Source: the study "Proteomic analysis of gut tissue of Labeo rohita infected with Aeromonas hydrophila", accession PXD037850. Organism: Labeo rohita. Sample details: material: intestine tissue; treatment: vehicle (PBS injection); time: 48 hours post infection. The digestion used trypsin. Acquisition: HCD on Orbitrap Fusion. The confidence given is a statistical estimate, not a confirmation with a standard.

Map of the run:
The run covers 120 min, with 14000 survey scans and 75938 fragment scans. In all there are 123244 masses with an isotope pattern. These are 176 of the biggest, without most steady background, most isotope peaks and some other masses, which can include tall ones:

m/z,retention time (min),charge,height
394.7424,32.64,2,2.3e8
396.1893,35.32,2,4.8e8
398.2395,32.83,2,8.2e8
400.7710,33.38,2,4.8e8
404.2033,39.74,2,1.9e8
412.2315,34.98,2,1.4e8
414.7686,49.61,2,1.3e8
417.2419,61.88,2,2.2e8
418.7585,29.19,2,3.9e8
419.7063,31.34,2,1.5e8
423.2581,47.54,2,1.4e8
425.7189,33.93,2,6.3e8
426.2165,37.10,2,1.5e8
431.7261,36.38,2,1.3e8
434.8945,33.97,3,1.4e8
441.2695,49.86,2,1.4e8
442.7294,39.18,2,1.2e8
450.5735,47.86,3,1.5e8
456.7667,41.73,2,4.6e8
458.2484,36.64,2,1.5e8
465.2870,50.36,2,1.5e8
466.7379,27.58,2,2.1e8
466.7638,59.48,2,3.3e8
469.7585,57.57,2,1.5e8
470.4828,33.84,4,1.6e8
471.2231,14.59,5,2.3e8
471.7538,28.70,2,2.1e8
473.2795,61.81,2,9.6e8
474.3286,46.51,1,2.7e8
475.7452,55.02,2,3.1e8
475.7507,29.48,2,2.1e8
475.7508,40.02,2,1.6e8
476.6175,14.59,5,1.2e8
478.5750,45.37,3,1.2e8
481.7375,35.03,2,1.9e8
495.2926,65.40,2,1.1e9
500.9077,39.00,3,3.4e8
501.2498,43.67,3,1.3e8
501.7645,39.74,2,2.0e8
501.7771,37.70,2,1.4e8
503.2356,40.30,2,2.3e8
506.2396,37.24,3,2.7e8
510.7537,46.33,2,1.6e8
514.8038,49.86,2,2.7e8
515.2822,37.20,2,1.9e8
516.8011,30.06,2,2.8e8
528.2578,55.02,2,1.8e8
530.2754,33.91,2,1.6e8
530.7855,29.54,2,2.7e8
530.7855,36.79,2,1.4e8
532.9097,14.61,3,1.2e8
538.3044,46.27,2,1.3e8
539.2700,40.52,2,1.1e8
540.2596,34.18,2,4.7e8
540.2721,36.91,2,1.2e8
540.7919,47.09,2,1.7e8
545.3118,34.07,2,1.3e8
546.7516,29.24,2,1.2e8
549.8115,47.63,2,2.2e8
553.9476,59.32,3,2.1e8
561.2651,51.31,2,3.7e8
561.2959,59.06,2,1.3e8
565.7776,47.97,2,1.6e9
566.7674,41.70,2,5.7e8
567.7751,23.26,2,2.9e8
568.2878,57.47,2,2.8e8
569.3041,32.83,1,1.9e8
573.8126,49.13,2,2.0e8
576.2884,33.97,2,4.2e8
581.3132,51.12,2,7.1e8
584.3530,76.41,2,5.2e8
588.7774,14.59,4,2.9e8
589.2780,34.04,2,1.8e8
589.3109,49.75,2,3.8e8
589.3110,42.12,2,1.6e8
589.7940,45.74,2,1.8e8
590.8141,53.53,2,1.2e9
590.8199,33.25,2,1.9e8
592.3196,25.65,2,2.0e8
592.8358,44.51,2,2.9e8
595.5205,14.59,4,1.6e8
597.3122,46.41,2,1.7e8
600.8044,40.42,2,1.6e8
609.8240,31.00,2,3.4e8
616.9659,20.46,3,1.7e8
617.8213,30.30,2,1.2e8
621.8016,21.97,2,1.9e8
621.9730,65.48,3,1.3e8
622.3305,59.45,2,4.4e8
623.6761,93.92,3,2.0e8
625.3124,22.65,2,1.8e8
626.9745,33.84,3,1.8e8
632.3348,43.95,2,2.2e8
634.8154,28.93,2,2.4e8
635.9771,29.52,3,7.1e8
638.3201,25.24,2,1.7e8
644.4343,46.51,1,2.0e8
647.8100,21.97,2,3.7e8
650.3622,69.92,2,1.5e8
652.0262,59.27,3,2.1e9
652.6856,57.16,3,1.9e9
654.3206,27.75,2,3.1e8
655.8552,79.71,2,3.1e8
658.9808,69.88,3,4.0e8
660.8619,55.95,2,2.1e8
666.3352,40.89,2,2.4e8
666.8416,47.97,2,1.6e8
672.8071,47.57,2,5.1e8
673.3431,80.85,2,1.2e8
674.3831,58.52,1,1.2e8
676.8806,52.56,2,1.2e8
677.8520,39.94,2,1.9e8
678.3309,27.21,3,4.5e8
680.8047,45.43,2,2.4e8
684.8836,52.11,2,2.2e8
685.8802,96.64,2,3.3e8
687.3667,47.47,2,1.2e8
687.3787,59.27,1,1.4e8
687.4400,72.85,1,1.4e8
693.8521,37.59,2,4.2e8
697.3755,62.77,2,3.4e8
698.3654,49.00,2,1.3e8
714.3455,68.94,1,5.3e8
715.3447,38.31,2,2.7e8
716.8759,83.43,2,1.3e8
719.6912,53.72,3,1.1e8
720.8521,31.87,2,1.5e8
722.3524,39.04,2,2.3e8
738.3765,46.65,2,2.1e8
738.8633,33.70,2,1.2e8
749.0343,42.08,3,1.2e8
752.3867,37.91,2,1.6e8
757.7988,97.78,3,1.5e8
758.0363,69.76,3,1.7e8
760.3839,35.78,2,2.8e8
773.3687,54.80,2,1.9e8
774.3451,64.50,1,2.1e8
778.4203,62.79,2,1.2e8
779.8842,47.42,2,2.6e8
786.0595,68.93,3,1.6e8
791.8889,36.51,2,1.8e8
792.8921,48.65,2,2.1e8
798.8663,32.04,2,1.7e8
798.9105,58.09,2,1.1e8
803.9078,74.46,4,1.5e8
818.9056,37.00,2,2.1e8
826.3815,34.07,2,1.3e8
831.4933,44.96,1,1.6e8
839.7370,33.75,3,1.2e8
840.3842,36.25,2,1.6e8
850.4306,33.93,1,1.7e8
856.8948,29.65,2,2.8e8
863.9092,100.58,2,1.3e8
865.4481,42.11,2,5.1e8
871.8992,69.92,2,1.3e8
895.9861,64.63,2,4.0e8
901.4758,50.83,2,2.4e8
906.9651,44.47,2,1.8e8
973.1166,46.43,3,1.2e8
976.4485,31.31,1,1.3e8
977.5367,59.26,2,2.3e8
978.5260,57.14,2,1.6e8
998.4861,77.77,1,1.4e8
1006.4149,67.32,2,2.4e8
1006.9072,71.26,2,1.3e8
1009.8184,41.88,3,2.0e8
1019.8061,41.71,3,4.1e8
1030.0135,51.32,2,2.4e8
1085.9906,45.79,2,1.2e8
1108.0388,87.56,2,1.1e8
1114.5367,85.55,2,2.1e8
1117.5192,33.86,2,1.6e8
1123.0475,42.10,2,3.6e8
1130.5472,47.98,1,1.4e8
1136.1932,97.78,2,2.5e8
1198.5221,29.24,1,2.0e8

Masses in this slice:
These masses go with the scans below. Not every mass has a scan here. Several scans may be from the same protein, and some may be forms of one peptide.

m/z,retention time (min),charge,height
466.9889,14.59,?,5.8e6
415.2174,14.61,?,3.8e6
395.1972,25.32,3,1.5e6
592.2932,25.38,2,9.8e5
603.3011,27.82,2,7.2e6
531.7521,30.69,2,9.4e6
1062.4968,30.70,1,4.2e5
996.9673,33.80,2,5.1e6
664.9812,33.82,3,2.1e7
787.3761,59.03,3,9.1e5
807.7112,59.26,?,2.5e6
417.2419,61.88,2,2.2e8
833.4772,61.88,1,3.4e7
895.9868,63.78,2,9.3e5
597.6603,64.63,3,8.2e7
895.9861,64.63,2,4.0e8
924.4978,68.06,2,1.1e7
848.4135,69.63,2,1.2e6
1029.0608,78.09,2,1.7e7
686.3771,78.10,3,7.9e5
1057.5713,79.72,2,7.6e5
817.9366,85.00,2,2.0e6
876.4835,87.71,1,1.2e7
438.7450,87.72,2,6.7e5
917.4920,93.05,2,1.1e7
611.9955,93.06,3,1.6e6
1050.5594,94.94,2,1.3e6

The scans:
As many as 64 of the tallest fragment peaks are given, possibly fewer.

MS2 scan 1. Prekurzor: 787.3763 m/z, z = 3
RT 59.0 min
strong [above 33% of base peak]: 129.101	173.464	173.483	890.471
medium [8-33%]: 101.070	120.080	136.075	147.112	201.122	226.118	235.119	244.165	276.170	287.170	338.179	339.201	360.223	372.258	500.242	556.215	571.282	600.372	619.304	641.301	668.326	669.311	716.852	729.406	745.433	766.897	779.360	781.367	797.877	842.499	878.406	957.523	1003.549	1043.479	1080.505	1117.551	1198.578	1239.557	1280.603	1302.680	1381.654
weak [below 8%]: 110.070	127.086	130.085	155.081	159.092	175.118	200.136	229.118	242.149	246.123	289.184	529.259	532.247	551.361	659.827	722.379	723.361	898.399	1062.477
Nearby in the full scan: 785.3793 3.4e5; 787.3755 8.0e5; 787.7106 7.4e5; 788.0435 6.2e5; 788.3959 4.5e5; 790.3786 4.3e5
Matched peaks: 147.112 y1 +K, 244.165 y2 +P, 372.258 y3 +K, 600.372 y5 +LD, 729.406 y6 +E, 842.499 y7 +I, 957.523 y8 +D, 1117.551 y9 +C(+57.02), 1280.603 y10 +Y, 1381.654 y11 +T, 276.170 b2 +FK, 619.304 b5 +DEV, 878.406 b7 +MQ, 1080.505 b9 +TT, 129.101 y1-H2O, 130.085 y1-NH3, 1062.477 b9-H2O, 532.247 b9-NH3 2+, 781.367 p-H2O 3+, 101.070 imm. Q, 120.080 imm. F, 136.075 imm. Y
Peptide: FKDEVMQTTYC(+57.02)DIELDKPK
Posterior probability: 99%
Alternative assignments: none found
From: Transmembrane 9 superfamily member (ROHU_013196, A0A498LA46)

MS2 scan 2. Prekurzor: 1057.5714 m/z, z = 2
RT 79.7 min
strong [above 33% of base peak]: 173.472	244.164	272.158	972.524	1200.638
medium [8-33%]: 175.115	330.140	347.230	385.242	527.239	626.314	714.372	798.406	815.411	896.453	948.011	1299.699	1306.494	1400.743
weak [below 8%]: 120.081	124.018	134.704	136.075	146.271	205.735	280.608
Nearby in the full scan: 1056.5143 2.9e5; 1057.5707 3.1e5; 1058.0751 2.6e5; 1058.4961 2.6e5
Matched peaks: 347.230 y3 +SLK, 972.524 y9, 1200.638 y11 +DI, 1299.699 y12 +V, 1400.743 y13 +T, 272.158 b2 +(+57.02)-TI, 385.242 b3 +L, 714.372 b6 +SNQ, 815.411 b7 +T, 798.406 b7-NH3, 244.164 a2, 330.140 internal SNQ, 527.239 internal PSNVE
Peptide: (+57.02)-TILSNQTVDIPSNVEVSLK
Posterior probability: 40%
Alternative assignments: none found
From: Large ribosomal subunit protein uL6 (ROHU_021475, A0A498MXQ4), if the peptide is right

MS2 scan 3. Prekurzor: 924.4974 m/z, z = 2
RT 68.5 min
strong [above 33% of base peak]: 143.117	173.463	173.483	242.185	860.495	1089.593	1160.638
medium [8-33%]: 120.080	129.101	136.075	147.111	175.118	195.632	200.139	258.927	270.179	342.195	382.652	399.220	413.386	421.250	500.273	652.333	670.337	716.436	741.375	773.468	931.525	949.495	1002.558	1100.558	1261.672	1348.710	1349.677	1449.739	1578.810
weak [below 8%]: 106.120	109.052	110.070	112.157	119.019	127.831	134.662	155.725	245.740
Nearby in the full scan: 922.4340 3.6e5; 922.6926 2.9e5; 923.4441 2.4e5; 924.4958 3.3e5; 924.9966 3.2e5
Matched peaks: 175.118 y1 +R, 421.250 y3 +FV, 716.436 y6 +PVV, 773.468 y7 +G, 860.495 y8 +S, 931.525 y9 +A, 1002.558 y10 +A, 1089.593 y11 +S, 1160.638 y12 +A, 1261.672 y13 +T, 1348.710 y14 +S, 1449.739 y15 +T, 1578.810 y16 +E, 270.179 b2 +(+57.02)-LV, 399.220 b3 +E, 500.273 b4 +T, 670.337 b6-H2O, 741.375 b7-H2O, 143.117 a1, 242.185 a2, 120.080 imm. F
Peptide: (+57.02)-LVETSTASAASGPVVFVR
Posterior probability: 65%
Alternative assignments: none found
From: Gastrotropin-like protein (ROHU_003058, A0A498LG54), if the peptide is right

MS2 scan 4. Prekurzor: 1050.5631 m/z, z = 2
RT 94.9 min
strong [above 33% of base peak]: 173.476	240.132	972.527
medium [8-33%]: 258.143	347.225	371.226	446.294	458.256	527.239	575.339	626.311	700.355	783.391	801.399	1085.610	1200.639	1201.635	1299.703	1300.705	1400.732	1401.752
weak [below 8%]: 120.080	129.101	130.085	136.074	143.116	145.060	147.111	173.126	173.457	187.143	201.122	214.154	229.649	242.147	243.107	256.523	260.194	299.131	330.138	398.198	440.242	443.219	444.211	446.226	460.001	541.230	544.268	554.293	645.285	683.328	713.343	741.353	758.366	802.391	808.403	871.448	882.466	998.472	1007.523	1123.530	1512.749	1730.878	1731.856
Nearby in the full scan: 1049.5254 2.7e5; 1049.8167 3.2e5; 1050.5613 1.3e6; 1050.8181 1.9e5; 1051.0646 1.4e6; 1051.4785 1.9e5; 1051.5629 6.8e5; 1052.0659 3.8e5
Matched peaks: 147.111 y1 +K, 260.194 y2 +L, 347.225 y3 +S, 446.294 y4 +V, 575.339 y5 +E, 972.527 y9, 1085.610 y10 +I, 1200.639 y11 +D, 1299.703 y12 +V, 145.060 b1 +(+43.01)-T, 258.143 b2 +I, 371.226 b3 +L, 458.256 b4 +S, 700.355 b6 +NQ, 801.399 b7 +T, 129.101 y1-H2O, 130.085 y1-NH3, 240.132 b2-H2O, 440.242 b4-H2O, 554.293 b5-H2O, 683.328 b6-NH3, 783.391 b7-H2O, 882.466 b8-H2O, 998.472 b9-NH3, 173.126 internal LS-CO, 201.122 internal LS, 243.107 internal NQ, 299.131 internal PSN, 330.138 internal SNQ, 398.198 internal PSNV, 443.219 internal LSNQ, 527.239 internal PSNVE, 626.311 internal PSNVEV, 1201.635 y11 isotope, 1300.705 y12 isotope
Peptide: (+43.01)-TILSNQTVDIPSNVEVSLK
Posterior probability: 90%
Alternative assignments: none found
From: Large ribosomal subunit protein uL6 (ROHU_021475, A0A498MXQ4)

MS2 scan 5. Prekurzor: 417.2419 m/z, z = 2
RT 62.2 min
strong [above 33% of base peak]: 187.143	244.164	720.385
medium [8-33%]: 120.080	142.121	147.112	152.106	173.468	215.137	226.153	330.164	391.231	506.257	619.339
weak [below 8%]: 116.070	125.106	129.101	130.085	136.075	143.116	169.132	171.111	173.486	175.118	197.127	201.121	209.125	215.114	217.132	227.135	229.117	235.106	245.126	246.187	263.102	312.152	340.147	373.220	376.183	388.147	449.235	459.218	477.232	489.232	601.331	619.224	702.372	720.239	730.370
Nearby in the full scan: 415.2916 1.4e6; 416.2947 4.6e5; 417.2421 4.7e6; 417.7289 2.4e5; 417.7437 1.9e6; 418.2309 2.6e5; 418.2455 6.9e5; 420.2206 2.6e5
Matched peaks: 147.112 y1 +K, 244.164 y2 +P, 391.231 y3 +F, 506.257 y4 +D, 619.339 y5 +I, 720.385 y6 +T, 215.137 b2 +LT, 129.101 y1-H2O, 130.085 y1-NH3, 226.153 y2-H2O, 227.135 y2-NH3, 373.220 y3-H2O, 489.232 y4-NH3, 601.331 y5-H2O, 702.372 y6-H2O, 197.127 b2-H2O, 187.143 a2, 201.121 internal ID-CO, 217.132 internal FP-CO, 229.117 internal ID, 235.106 internal DF-CO, 245.126 internal FP, 263.102 internal DF, 312.152 internal TID-H2O, 330.164 internal TID, 376.183 internal IDF, 477.232 internal TIDF, 120.080 imm. F
Peptide: LTIDFPK
Posterior probability: 98%
Alternative assignments: none found
From: Gastrotropin-like protein (ROHU_003058, A0A498LG54)

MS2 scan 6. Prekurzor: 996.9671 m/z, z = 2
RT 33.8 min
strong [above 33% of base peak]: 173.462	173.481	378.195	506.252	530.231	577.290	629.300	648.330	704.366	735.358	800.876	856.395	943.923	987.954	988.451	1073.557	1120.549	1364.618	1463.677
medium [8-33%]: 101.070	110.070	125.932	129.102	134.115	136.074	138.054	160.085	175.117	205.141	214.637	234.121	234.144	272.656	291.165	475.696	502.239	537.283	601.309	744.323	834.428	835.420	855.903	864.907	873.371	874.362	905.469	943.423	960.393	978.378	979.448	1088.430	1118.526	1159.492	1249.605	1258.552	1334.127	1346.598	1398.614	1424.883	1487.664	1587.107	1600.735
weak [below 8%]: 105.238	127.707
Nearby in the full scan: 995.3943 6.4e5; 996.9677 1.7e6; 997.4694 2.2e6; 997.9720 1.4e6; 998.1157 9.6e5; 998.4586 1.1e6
Matched peaks: 234.144 y2 +SK, 291.165 y3 +G, 378.195 y4 +S, 506.252 y5 +Q, 577.290 y6 +A, 648.330 y7 +A, 735.358 y8 +S, 834.428 y9 +V, 905.469 y10 +A, 1120.549 y12 +SQ, 1249.605 y13 +E, 1364.618 y14 +D, 1463.677 y15 +V, 1600.735 y16 +H, 800.876 y16 2+, 864.907 y17 2+ +Q, 530.231 b4, 629.300 b5 +V, 744.323 b6 +D, 873.371 b7 +E, 960.393 b8 +S, 1159.492 b10 +QA, 1258.552 b11 +V, 1487.664 b14 +SAA, 129.102 y1-H2O, 1346.598 y14-H2O, 855.903 y17-H2O 2+, 856.395 y17-NH3 2+, 1398.614 b13-H2O, 502.239 a4, 987.954 p-H2O 2+, 988.451 p-NH3 2+, 101.070 imm. Q, 110.070 imm. H, 136.074 imm. Y
Peptide: YTQHVDESQAVSAAQSGSK
Posterior probability: 99%
Alternative assignments: none found
From: EMILIN-1 (H4Q32_014946, A0ABQ8LP27)

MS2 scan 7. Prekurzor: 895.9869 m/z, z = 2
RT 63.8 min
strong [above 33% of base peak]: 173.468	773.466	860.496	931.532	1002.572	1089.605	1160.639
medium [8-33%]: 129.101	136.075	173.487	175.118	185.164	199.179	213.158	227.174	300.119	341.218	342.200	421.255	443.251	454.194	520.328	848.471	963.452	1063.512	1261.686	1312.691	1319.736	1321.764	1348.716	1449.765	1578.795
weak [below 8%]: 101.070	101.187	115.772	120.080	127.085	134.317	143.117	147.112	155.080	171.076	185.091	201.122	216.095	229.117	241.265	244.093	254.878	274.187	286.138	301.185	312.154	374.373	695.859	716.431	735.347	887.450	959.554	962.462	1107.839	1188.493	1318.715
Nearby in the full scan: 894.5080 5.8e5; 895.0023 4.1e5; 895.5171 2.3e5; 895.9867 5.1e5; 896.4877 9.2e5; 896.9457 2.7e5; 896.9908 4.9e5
Matched peaks: 175.118 y1 +R, 274.187 y2 +V, 421.255 y3 +F, 520.328 y4 +V, 773.466 y7 +GPV, 860.496 y8 +S, 931.532 y9 +A, 1002.572 y10 +A, 1089.605 y11 +S, 1160.639 y12 +A, 1261.686 y13 +T, 1348.716 y14 +S, 1449.765 y15 +T, 1578.795 y16 +E, 213.158 b2 +LV, 342.200 b3 +E, 443.251 b4 +T, 185.164 a2, 127.085 internal GP-CO, 155.080 internal GP, 201.122 internal VE-CO, 216.095 internal ASG, 229.117 internal VE, 120.080 imm. F
Peptide: LVETSTASAASGPVVFVR
Posterior probability: 99%
Alternative assignments: none found
From: Gastrotropin-like protein (ROHU_003058, A0A498LG54)

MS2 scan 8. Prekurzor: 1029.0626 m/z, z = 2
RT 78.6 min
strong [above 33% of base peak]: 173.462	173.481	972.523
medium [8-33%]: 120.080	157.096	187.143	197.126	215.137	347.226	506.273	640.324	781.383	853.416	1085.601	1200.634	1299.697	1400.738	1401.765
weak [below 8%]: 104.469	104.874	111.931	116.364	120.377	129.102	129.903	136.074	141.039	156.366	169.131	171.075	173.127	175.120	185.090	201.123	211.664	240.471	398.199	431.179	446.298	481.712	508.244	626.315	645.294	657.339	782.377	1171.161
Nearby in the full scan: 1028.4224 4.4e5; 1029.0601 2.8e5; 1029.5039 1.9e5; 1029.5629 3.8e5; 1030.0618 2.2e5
Relative to scan 4, the neutral mass is about 43.00 Da lighter. Recurring here: that scan's y3, y4, y9, y10, y11 and y12. Shifted by that mass: that scan's b2 to 215.137, b6 to 657.339.
Matched peaks: 347.226 y3 +SLK, 446.298 y4 +V, 972.523 y9, 1085.601 y10 +I, 1200.634 y11 +D, 1299.697 y12 +V, 1400.738 y13 +T, 215.137 b2 +TI, 657.339 b6, 129.102 y1-H2O, 197.126 b2-H2O, 640.324 b6-NH3, 187.143 a2, 398.199 internal PSNV
Peptide: TILSNQTVDIPSNVEVSLK
Posterior probability: 90%
Alternative assignments: none found
From: Large ribosomal subunit protein uL6 (ROHU_021475, A0A498MXQ4)

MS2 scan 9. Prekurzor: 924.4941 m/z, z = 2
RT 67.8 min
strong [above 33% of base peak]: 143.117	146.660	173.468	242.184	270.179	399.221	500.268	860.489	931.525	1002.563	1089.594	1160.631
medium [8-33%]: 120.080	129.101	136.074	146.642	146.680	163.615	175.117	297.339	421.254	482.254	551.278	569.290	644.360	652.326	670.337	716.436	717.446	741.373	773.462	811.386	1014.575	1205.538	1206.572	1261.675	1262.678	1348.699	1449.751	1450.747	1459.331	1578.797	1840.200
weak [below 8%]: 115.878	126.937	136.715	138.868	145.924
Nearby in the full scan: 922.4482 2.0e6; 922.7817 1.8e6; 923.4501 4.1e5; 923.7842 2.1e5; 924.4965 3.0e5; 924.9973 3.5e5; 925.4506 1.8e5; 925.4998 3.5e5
Compared with scan 7, the neutral mass is about 57.01 Da heavier. Recurring here: scan 7's y9, y10, y11, y12, y13, y14, y15 and y16. Moved by the same mass: scan 7's b2 to 270.179, b3 to 399.221, b4 to 500.268.
Matched peaks: 175.117 y1 +R, 421.254 y3 +FV, 716.436 y6 +PVV, 773.462 y7 +G, 860.489 y8 +S, 931.525 y9 +A, 1002.563 y10 +A, 1089.594 y11 +S, 1160.631 y12 +A, 1261.675 y13 +T, 1348.699 y14 +S, 1449.751 y15 +T, 1578.797 y16 +E, 270.179 b2 +(+57.02)-LV, 399.221 b3 +E, 500.268 b4 +T, 482.254 b4-H2O, 569.290 b5-H2O, 670.337 b6-H2O, 741.373 b7-H2O, 143.117 a1, 242.184 a2, 120.080 imm. F, 1262.678 y13 isotope
Peptide: (+57.02)-LVETSTASAASGPVVFVR
Posterior probability: 70%
Alternative assignments: none found
From: Gastrotropin-like protein (ROHU_003058, A0A498LG54), if the peptide is right

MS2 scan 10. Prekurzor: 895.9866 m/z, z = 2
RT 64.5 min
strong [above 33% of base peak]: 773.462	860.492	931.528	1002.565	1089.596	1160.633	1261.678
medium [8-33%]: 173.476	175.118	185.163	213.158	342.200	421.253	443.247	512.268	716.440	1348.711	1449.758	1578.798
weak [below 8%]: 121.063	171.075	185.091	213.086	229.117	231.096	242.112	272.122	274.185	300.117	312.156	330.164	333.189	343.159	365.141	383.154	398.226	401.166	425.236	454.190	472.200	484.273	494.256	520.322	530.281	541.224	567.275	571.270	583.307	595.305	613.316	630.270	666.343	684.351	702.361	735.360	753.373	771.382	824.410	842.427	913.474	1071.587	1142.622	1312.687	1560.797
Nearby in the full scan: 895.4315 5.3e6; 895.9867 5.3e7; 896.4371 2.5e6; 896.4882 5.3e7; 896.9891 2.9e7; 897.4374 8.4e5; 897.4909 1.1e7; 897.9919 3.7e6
Same precursor as scan 7. Recurring here: that scan's y9, y10, y11, y12, y13, y14, y15 and y16.
Matched peaks: 175.118 y1 +R, 274.185 y2 +V, 421.253 y3 +F, 520.322 y4 +V, 716.440 y6 +PV, 773.462 y7 +G, 860.492 y8 +S, 931.528 y9 +A, 1002.565 y10 +A, 1089.596 y11 +S, 1160.633 y12 +A, 1261.678 y13 +T, 1348.711 y14 +S, 1449.758 y15 +T, 1578.798 y16 +E, 213.158 b2 +LV, 342.200 b3 +E, 443.247 b4 +T, 530.281 b5 +S, 702.361 b7 +TA, 1071.587 y11-H2O, 1142.622 y12-H2O, 666.343 y14-NH3 2+, 1560.797 y16-H2O, 425.236 b4-H2O, 512.268 b5-H2O, 613.316 b6-H2O, 684.351 b7-H2O, 771.382 b8-H2O, 842.427 b9-H2O, 185.163 a2, 213.086 internal ET-H2O, 229.117 internal VE, 231.096 internal ET, 242.112 internal SGP, 312.156 internal VET-H2O, 330.164 internal VET
Peptide: LVETSTASAASGPVVFVR
Posterior probability: 99%
Alternative assignments: none found
From: Gastrotropin-like protein (ROHU_003058, A0A498LG54)

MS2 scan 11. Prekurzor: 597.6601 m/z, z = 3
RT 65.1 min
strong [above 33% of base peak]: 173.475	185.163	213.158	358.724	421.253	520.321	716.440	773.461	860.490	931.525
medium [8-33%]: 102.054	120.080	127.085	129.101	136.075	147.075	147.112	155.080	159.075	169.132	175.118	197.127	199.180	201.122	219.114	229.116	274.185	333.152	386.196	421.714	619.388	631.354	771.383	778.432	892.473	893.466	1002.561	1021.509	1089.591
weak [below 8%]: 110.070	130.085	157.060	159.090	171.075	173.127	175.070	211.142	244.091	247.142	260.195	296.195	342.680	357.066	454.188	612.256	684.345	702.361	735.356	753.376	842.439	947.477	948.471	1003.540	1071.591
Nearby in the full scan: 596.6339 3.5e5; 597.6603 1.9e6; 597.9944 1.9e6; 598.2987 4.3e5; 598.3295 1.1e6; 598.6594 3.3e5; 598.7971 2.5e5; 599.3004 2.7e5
The same neutral mass as scan 10, at another charge. The peaks in common include that scan's y3, y4, y6, y7, y8, y9, y10 and y11.
Matched peaks: 175.118 y1 +R, 274.185 y2 +V, 421.253 y3 +F, 520.321 y4 +V, 619.388 y5 +V, 716.440 y6 +P, 358.724 y6 2+, 773.461 y7 +G, 860.490 y8 +S, 931.525 y9 +A, 1002.561 y10 +A, 1089.591 y11 +S, 213.158 b2 +LV, 702.361 b7, 1071.591 y11-H2O, 684.345 b7-H2O, 771.383 b8-H2O, 185.163 a2, 127.085 internal GP-CO, 155.080 internal GP, 159.075 internal AS, 169.132 internal PV-CO, 197.127 internal PV, 201.122 internal VE-CO, 229.116 internal VE, 247.142 internal VF, 296.195 internal PVV, 102.054 imm. E, 120.080 imm. F
Peptide: LVETSTASAASGPVVFVR
Posterior probability: 99%
Alternative assignments: none found
From: Gastrotropin-like protein (ROHU_003058, A0A498LG54)

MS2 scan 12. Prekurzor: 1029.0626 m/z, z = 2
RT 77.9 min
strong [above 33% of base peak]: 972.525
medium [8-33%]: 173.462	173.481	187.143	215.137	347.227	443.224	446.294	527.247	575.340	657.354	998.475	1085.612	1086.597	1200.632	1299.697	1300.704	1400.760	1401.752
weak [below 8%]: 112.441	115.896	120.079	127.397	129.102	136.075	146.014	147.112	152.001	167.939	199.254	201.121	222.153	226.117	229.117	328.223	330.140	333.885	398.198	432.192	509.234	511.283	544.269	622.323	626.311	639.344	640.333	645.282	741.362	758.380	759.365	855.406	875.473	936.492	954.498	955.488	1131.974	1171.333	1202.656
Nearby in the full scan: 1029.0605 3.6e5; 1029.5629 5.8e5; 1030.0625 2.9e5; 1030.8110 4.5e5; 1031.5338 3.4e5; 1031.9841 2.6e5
Same precursor as scan 8. Recurring here: scan 8's b6, y3, y4, y9, y10, y11, y12 and y13.
Matched peaks: 147.112 y1 +K, 347.227 y3 +SL, 446.294 y4 +V, 575.340 y5 +E, 875.473 y8 +SNV, 972.525 y9 +P, 1085.612 y10 +I, 1200.632 y11 +D, 1299.697 y12 +V, 1400.760 y13 +T, 215.137 b2 +TI, 328.223 b3 +L, 657.354 b6 +SNQ, 129.102 y1-H2O, 511.283 b5-H2O, 639.344 b6-H2O, 640.333 b6-NH3, 741.362 b7-NH3, 954.498 b9-H2O, 955.488 b9-NH3, 187.143 a2, 201.121 internal LS, 229.117 internal DI, 330.140 internal SNQ, 398.198 internal PSNV, 443.224 internal LSNQ, 626.311 internal PSNVEV, 1300.704 y12 isotope, 1401.752 y13 isotope
Peptide: TILSNQTVDIPSNVEVSLK
Posterior probability: 99%
Alternative assignments: none found
From: Large ribosomal subunit protein uL6 (ROHU_021475, A0A498MXQ4)

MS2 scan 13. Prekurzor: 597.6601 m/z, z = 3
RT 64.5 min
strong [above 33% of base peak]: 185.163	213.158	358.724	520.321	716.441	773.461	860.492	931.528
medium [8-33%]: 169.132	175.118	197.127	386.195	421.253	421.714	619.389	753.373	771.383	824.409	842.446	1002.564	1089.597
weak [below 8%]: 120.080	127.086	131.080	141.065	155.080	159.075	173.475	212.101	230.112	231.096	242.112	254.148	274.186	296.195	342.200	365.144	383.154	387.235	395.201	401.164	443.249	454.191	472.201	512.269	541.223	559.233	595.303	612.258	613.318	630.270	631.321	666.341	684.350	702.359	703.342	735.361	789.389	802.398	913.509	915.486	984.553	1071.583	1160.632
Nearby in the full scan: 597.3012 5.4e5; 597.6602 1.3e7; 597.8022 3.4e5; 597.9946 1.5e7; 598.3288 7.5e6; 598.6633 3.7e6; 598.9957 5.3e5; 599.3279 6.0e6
The same precursor as scan 11. Shared peaks include scan 11's y5, y6, y6 2+, y7, y8, y9, y10 and y11.
Matched peaks: 175.118 y1 +R, 274.186 y2 +V, 421.253 y3 +F, 520.321 y4 +V, 619.389 y5 +V, 716.441 y6 +P, 358.724 y6 2+, 773.461 y7 +G, 387.235 y7 2+, 860.492 y8 +S, 931.528 y9 +A, 1002.564 y10 +A, 1089.597 y11 +S, 1160.632 y12 +A, 213.158 b2 +LV, 342.200 b3 +E, 443.249 b4 +T, 631.321 b6 +ST, 702.359 b7 +A, 789.389 b8 +S, 913.509 y9-H2O, 984.553 y10-H2O, 1071.583 y11-H2O, 666.341 y14-NH3 2+, 512.269 b5-H2O, 613.318 b6-H2O, 684.350 b7-H2O, 771.383 b8-H2O, 185.163 a2, 127.086 internal GP-CO, 131.080 internal AS-CO, 141.065 internal AS-H2O, 155.080 internal GP, 159.075 internal AS, 169.132 internal PV-CO, 197.127 internal PV, 212.101 internal ASA-H2O, 230.112 internal ASA, 231.096 internal ET, 242.112 internal SGP, 254.148 internal GPV, 296.195 internal PVV, 120.080 imm. F
Peptide: LVETSTASAASGPVVFVR
Posterior probability: 99%
Alternative assignments: none found
From: Gastrotropin-like protein (ROHU_003058, A0A498LG54)

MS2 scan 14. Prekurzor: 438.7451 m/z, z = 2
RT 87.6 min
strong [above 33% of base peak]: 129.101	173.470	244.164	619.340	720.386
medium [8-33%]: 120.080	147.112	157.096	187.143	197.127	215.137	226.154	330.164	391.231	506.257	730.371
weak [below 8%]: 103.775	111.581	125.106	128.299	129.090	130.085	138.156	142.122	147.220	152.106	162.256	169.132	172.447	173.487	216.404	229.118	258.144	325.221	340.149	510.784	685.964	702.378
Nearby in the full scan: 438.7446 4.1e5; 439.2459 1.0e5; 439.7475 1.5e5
Relative to scan 5, the neutral mass is about 43.01 Da heavier. Recurring here: that scan's y1, y2, y3, y4, y5 and y6. Moved by the same mass: scan 5's b2 to 258.144.
Matched peaks: 147.112 y1 +K, 244.164 y2 +P, 391.231 y3 +F, 506.257 y4 +D, 619.340 y5 +I, 720.386 y6 +T, 157.096 b1 +(+43.01)-L, 258.144 b2 +T, 730.371 b6, 130.085 y1-NH3, 226.154 y2-H2O, 702.378 y6-H2O, 129.101 a1, 187.143 internal TI-CO, 197.127 internal TI-H2O, 215.137 internal TI, 229.118 internal ID, 330.164 internal TID, 120.080 imm. F
Peptide: (+43.01)-LTIDFPK
Posterior probability: 85%
Alternative assignments: none found
From: Gastrotropin-like protein (ROHU_003058, A0A498LG54)

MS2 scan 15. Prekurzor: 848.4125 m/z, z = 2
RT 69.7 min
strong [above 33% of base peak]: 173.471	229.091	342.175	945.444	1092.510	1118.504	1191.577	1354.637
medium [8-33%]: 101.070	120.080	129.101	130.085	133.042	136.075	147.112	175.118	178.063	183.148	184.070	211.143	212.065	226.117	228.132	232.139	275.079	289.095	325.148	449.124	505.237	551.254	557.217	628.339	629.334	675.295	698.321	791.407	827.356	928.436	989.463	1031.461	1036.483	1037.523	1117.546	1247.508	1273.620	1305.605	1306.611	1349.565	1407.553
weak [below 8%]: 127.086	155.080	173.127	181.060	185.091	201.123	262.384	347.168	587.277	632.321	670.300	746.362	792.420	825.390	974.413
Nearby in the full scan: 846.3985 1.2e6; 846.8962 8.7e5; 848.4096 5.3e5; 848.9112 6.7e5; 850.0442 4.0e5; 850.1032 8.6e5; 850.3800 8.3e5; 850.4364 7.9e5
Matched peaks: 147.112 y1 +K, 632.321 y5, 945.444 y8 +PTD, 1092.510 y9 +F, 1191.577 y10 +V, 1354.637 y11 +Y, 229.091 b2 +NN, 342.175 b3 +I, 505.237 b4 +Y, 129.101 y1-H2O, 130.085 y1-NH3, 212.065 b2-NH3, 325.148 b3-NH3, 587.277 b5-NH3, 228.132 internal NI, 557.217 internal PTDEN, 670.300 internal PTDENL, 120.080 imm. F, 136.075 imm. Y
Peptide: NNIYVFPTDENLEK
Posterior probability: 99%
Alternative assignments: none found
From: Transmembrane 9 superfamily member (ROHU_013196, A0A498LA46)

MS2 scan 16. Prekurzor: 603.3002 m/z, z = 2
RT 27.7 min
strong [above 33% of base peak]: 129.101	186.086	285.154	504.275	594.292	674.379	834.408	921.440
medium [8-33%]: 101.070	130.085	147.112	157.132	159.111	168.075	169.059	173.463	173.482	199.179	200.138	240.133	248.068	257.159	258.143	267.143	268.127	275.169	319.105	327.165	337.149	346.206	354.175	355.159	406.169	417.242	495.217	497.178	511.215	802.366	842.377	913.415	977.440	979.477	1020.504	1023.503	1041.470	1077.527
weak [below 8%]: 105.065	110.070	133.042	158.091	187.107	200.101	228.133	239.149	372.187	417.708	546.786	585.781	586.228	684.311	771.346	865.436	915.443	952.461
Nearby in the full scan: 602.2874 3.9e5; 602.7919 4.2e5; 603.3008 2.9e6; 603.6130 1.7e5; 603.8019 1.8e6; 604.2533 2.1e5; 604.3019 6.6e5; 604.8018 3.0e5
Matched peaks: 147.112 y1 +K, 275.169 y2 +Q, 346.206 y3 +A, 417.242 y4 +A, 504.275 y5 +S, 674.379 y7 +AV, 834.408 y8 +C(+57.02), 417.708 y8 2+, 921.440 y9 +S, 1020.504 y10 +V, 1077.527 y11 +G, 186.086 b2 +QG, 285.154 b3 +V, 372.187 b4 +S, 129.101 y1-H2O, 130.085 y1-NH3, 258.143 y2-NH3, 168.075 b2-H2O, 169.059 b2-NH3, 267.143 b3-H2O, 268.127 b3-NH3, 354.175 b4-H2O, 355.159 b4-NH3, 586.228 b6-NH3, 684.311 b7-H2O, 771.346 b8-H2O, 842.377 b9-H2O, 913.415 b10-H2O, 1041.470 b11-H2O, 101.070 a1, 158.091 a2, 257.159 a3, 594.292 p-H2O 2+, 159.111 internal VS-CO, 187.107 internal VS, 200.101 internal AQ, 248.068 internal SC(+57.02), 319.105 internal SC(+57.02)A, 133.042 imm. C(cam)
Peptide: QGVSC(+57.02)AVSAAQK
Posterior probability: 99%
Alternative assignments: none found
From: Large ribosomal subunit protein uL6 (ROHU_021475, A0A498MXQ4)

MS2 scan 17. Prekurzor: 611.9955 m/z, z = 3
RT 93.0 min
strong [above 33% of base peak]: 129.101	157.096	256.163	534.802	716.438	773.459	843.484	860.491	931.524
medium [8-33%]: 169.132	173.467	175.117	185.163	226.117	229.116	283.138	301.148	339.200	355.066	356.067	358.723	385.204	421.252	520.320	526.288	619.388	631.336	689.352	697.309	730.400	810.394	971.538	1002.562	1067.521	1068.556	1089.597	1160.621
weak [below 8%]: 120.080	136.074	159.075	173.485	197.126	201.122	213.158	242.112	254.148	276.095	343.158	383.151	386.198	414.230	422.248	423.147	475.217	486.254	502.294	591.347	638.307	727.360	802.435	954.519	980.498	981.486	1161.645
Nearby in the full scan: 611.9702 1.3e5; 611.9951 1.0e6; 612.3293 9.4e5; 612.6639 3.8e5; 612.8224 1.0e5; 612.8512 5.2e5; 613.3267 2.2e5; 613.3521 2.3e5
Against scan 7, this peptide measures about 43.01 Da heavier. The peaks in common include scan 7's y3, y4, y7, y8, y9, y10, y11 and y12. Moved by the same mass: scan 7's b2 to 256.163, b3 to 385.204, b4 to 486.254.
Matched peaks: 175.117 y1 +R, 421.252 y3 +FV, 520.320 y4 +V, 619.388 y5 +V, 716.438 y6 +P, 358.723 y6 2+, 773.459 y7 +G, 860.491 y8 +S, 931.524 y9 +A, 1002.562 y10 +A, 1089.597 y11 +S, 1160.621 y12 +A, 157.096 b1 +(+43.01)-L, 256.163 b2 +V, 385.204 b3 +E, 486.254 b4 +T, 727.360 b7-H2O, 129.101 a1, 159.075 internal AS, 169.132 internal PV-CO, 197.126 internal PV, 201.122 internal VE-CO, 229.116 internal VE, 242.112 internal SGP, 254.148 internal GPV, 301.148 internal ASAA, 120.080 imm. F
Peptide: (+43.01)-LVETSTASAASGPVVFVR
Posterior probability: 90%
Alternative assignments: none found
From: Gastrotropin-like protein (ROHU_003058, A0A498LG54)

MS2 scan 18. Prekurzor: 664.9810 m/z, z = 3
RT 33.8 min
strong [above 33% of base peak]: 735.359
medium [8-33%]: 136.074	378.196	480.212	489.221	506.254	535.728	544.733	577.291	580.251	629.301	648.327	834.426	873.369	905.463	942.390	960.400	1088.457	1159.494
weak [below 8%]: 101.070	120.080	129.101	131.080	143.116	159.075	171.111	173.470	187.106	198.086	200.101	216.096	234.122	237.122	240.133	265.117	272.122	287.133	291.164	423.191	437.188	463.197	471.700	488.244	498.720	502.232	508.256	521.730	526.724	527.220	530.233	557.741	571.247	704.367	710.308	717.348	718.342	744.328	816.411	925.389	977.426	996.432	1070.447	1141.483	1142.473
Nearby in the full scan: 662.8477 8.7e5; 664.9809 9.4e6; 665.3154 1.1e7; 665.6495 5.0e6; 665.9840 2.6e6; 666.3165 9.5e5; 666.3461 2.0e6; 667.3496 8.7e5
The same neutral mass as scan 6, at another charge and at about the same time. Shared peaks include that scan's y3, y4, y5, y6, y7, y8, y9 and y10.
Matched peaks: 291.164 y3 +GSK, 378.196 y4 +S, 506.254 y5 +Q, 577.291 y6 +A, 648.327 y7 +A, 735.359 y8 +S, 834.426 y9 +V, 905.463 y10 +A, 265.117 b2 +YT, 530.233 b4 +QH, 629.301 b5 +V, 744.328 b6 +D, 873.369 b7 +E, 437.188 b7 2+, 960.400 b8 +S, 1088.457 b9 +Q, 544.733 b9 2+, 1159.494 b10 +A, 580.251 b10 2+, 129.101 y1-H2O, 488.244 y5-H2O, 717.348 y8-H2O, 816.411 y9-H2O, 508.256 y11-H2O 2+, 942.390 b8-H2O, 471.700 b8-H2O 2+, 1070.447 b9-H2O, 535.728 b9-H2O 2+, 1141.483 b10-H2O, 1142.473 b10-NH3, 571.247 b10-H2O 2+, 237.122 a2, 131.080 internal SA-CO, 143.116 internal AV-CO, 159.075 internal SA, 171.111 internal AV, 187.106 internal VS, 198.086 internal SQ-H2O, 200.101 internal QA, 216.096 internal SQ, 287.133 internal SQA, 101.070 imm. Q, 136.074 imm. Y
Peptide: YTQHVDESQAVSAAQSGSK
Posterior probability: 99%
Alternative assignments: none found
From: EMILIN-1 (H4Q32_014946, A0ABQ8LP27)

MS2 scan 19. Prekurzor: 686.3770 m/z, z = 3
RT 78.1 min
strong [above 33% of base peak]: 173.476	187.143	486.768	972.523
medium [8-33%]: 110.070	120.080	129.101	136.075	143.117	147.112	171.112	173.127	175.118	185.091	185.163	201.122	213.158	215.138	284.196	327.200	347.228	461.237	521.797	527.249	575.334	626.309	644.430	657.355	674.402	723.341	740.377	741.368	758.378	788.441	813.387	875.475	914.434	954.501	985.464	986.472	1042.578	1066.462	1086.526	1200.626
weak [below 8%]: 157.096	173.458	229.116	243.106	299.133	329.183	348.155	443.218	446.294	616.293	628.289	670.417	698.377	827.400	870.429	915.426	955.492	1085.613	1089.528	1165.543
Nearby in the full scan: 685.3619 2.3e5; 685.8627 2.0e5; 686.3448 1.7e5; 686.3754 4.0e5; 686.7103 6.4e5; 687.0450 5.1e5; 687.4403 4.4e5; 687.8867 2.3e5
Same neutral mass as scan 8, in a different charge state. Shared peaks include that scan's b2, b6, y3, y4, y9, y10 and y11.
Matched peaks: 147.112 y1 +K, 347.228 y3 +SL, 446.294 y4 +V, 575.334 y5 +E, 674.402 y6 +V, 788.441 y7 +N, 875.475 y8 +S, 972.523 y9 +P, 486.768 y9 2+, 1085.613 y10 +I, 1200.626 y11 +D, 215.138 b2 +TI, 657.355 b6, 129.101 y1-H2O, 955.492 y9-NH3, 741.368 b7-NH3, 187.143 a2, 157.096 internal PS-CO, 173.127 internal LS-CO, 185.091 internal PS, 201.122 internal LS, 229.116 internal DI, 243.106 internal NQ, 299.133 internal PSN, 443.218 internal LSNQ, 626.309 internal PSNVEV
Peptide: TILSNQTVDIPSNVEVSLK
Posterior probability: 99%
Alternative assignments: none found
From: Large ribosomal subunit protein uL6 (ROHU_021475, A0A498MXQ4)

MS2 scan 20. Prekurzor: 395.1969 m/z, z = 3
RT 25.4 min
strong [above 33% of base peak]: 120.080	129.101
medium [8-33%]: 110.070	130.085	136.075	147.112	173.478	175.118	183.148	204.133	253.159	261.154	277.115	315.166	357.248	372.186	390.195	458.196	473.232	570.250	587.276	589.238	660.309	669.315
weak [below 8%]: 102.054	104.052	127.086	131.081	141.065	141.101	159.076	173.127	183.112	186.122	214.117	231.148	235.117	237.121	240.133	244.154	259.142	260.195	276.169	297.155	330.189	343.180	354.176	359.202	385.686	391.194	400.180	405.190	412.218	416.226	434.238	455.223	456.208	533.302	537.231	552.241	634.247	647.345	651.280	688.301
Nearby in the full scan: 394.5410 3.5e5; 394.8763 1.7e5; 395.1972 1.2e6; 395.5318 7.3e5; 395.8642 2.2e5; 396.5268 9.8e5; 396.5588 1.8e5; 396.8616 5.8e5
Matched peaks: 147.112 y1 +K, 204.133 y2 +G, 261.154 y3 +G, 131.081 y3 2+, 390.195 y4 +E, 537.231 y5 +M(+15.99), 276.169 b2 +FK, 434.238 b4 +GT, 533.302 b5 +V, 647.345 b6 +N, 129.101 y1-H2O, 130.085 y1-NH3, 186.122 y2-H2O, 372.186 y4-H2O, 473.232 y5-CH4SO, 587.276 y6-CH4SO, 634.247 y6-NH3, 259.142 b2-NH3, 416.226 b4-H2O, 297.155 internal TVN-H2O, 315.166 internal TVN, 102.054 imm. E, 104.052 imm. M, 120.080 imm. F
Peptide: FKGTVNM(+15.99)EGGK
Posterior probability: 99%
Alternative assignments: none found
From: Gastrotropin-like protein (ROHU_003058, A0A498LG54)

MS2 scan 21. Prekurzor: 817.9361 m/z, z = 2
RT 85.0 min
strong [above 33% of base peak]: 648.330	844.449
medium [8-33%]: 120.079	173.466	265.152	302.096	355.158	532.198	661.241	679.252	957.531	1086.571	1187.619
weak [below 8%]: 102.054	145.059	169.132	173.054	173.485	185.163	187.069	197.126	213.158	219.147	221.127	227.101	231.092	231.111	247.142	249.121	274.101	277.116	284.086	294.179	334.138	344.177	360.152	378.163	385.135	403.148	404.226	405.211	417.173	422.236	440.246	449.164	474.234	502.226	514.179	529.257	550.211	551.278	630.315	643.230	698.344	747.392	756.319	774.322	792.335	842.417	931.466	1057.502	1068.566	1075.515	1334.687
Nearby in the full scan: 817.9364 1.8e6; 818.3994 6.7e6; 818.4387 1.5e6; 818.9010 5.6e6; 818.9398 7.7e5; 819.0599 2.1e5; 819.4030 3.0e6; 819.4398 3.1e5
Matched peaks: 265.152 y2 +FV, 213.158 b2 +LV, 931.466 b10, 1075.515 b12 +SG, 247.142 y2-H2O, 842.417 b9-H2O, 1057.502 b12-H2O, 185.163 a2, 102.054 imm. E, 120.079 imm. F
Peptide: LVETSTASAASGPVVFV
Posterior probability: 70%
Alternative assignments: none found
From: Gastrotropin-like protein (ROHU_003058, A0A498LG54), if the peptide is right

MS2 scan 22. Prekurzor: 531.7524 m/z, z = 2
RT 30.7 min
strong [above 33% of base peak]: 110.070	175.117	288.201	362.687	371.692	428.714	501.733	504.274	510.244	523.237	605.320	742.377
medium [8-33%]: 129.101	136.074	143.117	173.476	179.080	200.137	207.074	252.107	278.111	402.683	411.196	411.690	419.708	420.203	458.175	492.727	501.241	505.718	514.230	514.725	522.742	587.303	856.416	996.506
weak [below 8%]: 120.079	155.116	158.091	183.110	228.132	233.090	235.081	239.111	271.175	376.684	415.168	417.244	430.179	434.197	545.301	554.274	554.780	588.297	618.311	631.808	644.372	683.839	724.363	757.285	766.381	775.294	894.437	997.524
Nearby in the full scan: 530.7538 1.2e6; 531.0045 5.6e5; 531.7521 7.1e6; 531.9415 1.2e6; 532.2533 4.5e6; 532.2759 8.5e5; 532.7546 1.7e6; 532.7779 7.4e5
Matched peaks: 175.117 y1 +R, 288.201 y2 +I, 417.244 y3 +E, 504.274 y4 +S, 605.320 y5 +T, 742.377 y6 +H, 371.692 y6 2+, 856.416 y7 +N, 428.714 y7 2+, 207.074 b1 +(+43.01)-Y, 458.175 b3 +NH, 775.294 b6 +TSE, 158.091 y1-NH3, 271.175 y2-NH3, 588.297 y5-NH3, 724.363 y6-H2O, 362.687 y6-H2O 2+, 419.708 y7-H2O 2+, 420.203 y7-NH3 2+, 757.285 b6-H2O, 179.080 a1, 430.179 a3, 522.742 p-H2O 2+, 523.237 p-NH3 2+, 239.111 internal HT, 252.107 internal NH, 110.070 imm. H, 136.074 imm. Y
Peptide: (+43.01)-YNHTSEIR
Posterior probability: 90%
Alternative assignments: none found
From: Gastrotropin-like protein (ROHU_003058, A0A498LG54)

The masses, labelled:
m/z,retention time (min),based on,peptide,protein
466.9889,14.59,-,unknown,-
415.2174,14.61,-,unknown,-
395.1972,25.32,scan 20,FKGTVNM(+15.99)EGGK,Gastrotropin-like protein (A0A498LG54)
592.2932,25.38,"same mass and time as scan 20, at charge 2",FKGTVNM(+15.99)EGGK,Gastrotropin-like protein (A0A498LG54)
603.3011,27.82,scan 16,QGVSC(+57.02)AVSAAQK,Large ribosomal subunit protein uL6 (A0A498MXQ4)
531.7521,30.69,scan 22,(+43.01)-YNHTSEIR,Gastrotropin-like protein (A0A498LG54)
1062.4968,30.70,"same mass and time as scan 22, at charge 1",(+43.01)-YNHTSEIR,Gastrotropin-like protein (A0A498LG54)
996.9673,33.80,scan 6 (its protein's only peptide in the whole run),YTQHVDESQAVSAAQSGSK,EMILIN-1 (A0ABQ8LP27) (rests on one peptide)
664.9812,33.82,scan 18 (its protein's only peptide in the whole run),YTQHVDESQAVSAAQSGSK,EMILIN-1 (A0ABQ8LP27) (rests on one peptide)
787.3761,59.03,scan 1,FKDEVMQTTYC(+57.02)DIELDKPK,Transmembrane 9 superfamily member (A0A498LA46)
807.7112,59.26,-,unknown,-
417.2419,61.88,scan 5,LTIDFPK,Gastrotropin-like protein (A0A498LG54)
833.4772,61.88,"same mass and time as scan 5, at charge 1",LTIDFPK,Gastrotropin-like protein (A0A498LG54)
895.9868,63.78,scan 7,LVETSTASAASGPVVFVR,Gastrotropin-like protein (A0A498LG54)
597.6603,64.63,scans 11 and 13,LVETSTASAASGPVVFVR,Gastrotropin-like protein (A0A498LG54)
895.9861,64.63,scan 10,LVETSTASAASGPVVFVR,Gastrotropin-like protein (A0A498LG54)
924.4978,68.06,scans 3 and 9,(+57.02)-LVETSTASAASGPVVFVR (uncertain),"Gastrotropin-like protein (A0A498LG54), if the peptide is right"
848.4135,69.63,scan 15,NNIYVFPTDENLEK,Transmembrane 9 superfamily member (A0A498LA46)
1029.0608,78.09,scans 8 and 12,TILSNQTVDIPSNVEVSLK,Large ribosomal subunit protein uL6 (A0A498MXQ4)
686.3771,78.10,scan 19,TILSNQTVDIPSNVEVSLK,Large ribosomal subunit protein uL6 (A0A498MXQ4)
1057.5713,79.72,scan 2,(+57.02)-TILSNQTVDIPSNVEVSLK (only a guess),"Large ribosomal subunit protein uL6 (A0A498MXQ4), if the peptide is right"
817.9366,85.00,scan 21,LVETSTASAASGPVVFV (uncertain),"Gastrotropin-like protein (A0A498LG54), if the peptide is right"
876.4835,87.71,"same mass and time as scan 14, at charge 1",(+43.01)-LTIDFPK,Gastrotropin-like protein (A0A498LG54)
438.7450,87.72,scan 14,(+43.01)-LTIDFPK,Gastrotropin-like protein (A0A498LG54)
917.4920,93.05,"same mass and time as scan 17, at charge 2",(+43.01)-LVETSTASAASGPVVFVR,Gastrotropin-like protein (A0A498LG54)
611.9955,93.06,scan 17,(+43.01)-LVETSTASAASGPVVFVR,Gastrotropin-like protein (A0A498LG54)
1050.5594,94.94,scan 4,(+43.01)-TILSNQTVDIPSNVEVSLK,Large ribosomal subunit protein uL6 (A0A498MXQ4)

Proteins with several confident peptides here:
- Scans 1 and 15: 2 peptides of Transmembrane 9 superfamily member (ROHU_013196, A0A498LA46). These scans cover residues 29-42 and 378-396 of its 869 residues.
- Scans 4, 8, 12, 16 and 19: 2 peptides of Large ribosomal subunit protein uL6 (ROHU_021475, A0A498MXQ4). These scans cover residues 3-21 and 130-141 of its 193 residues. Scan 2 may belong here too.
- Scans 5, 7, 10, 11, 13, 14, 17, 20 and 22: 4 peptides of Gastrotropin-like protein (ROHU_003058, A0A498LG54). These scans cover residues 80-105 and 109-126 of its 131 residues. Scans 3, 9 and 21 may belong here too.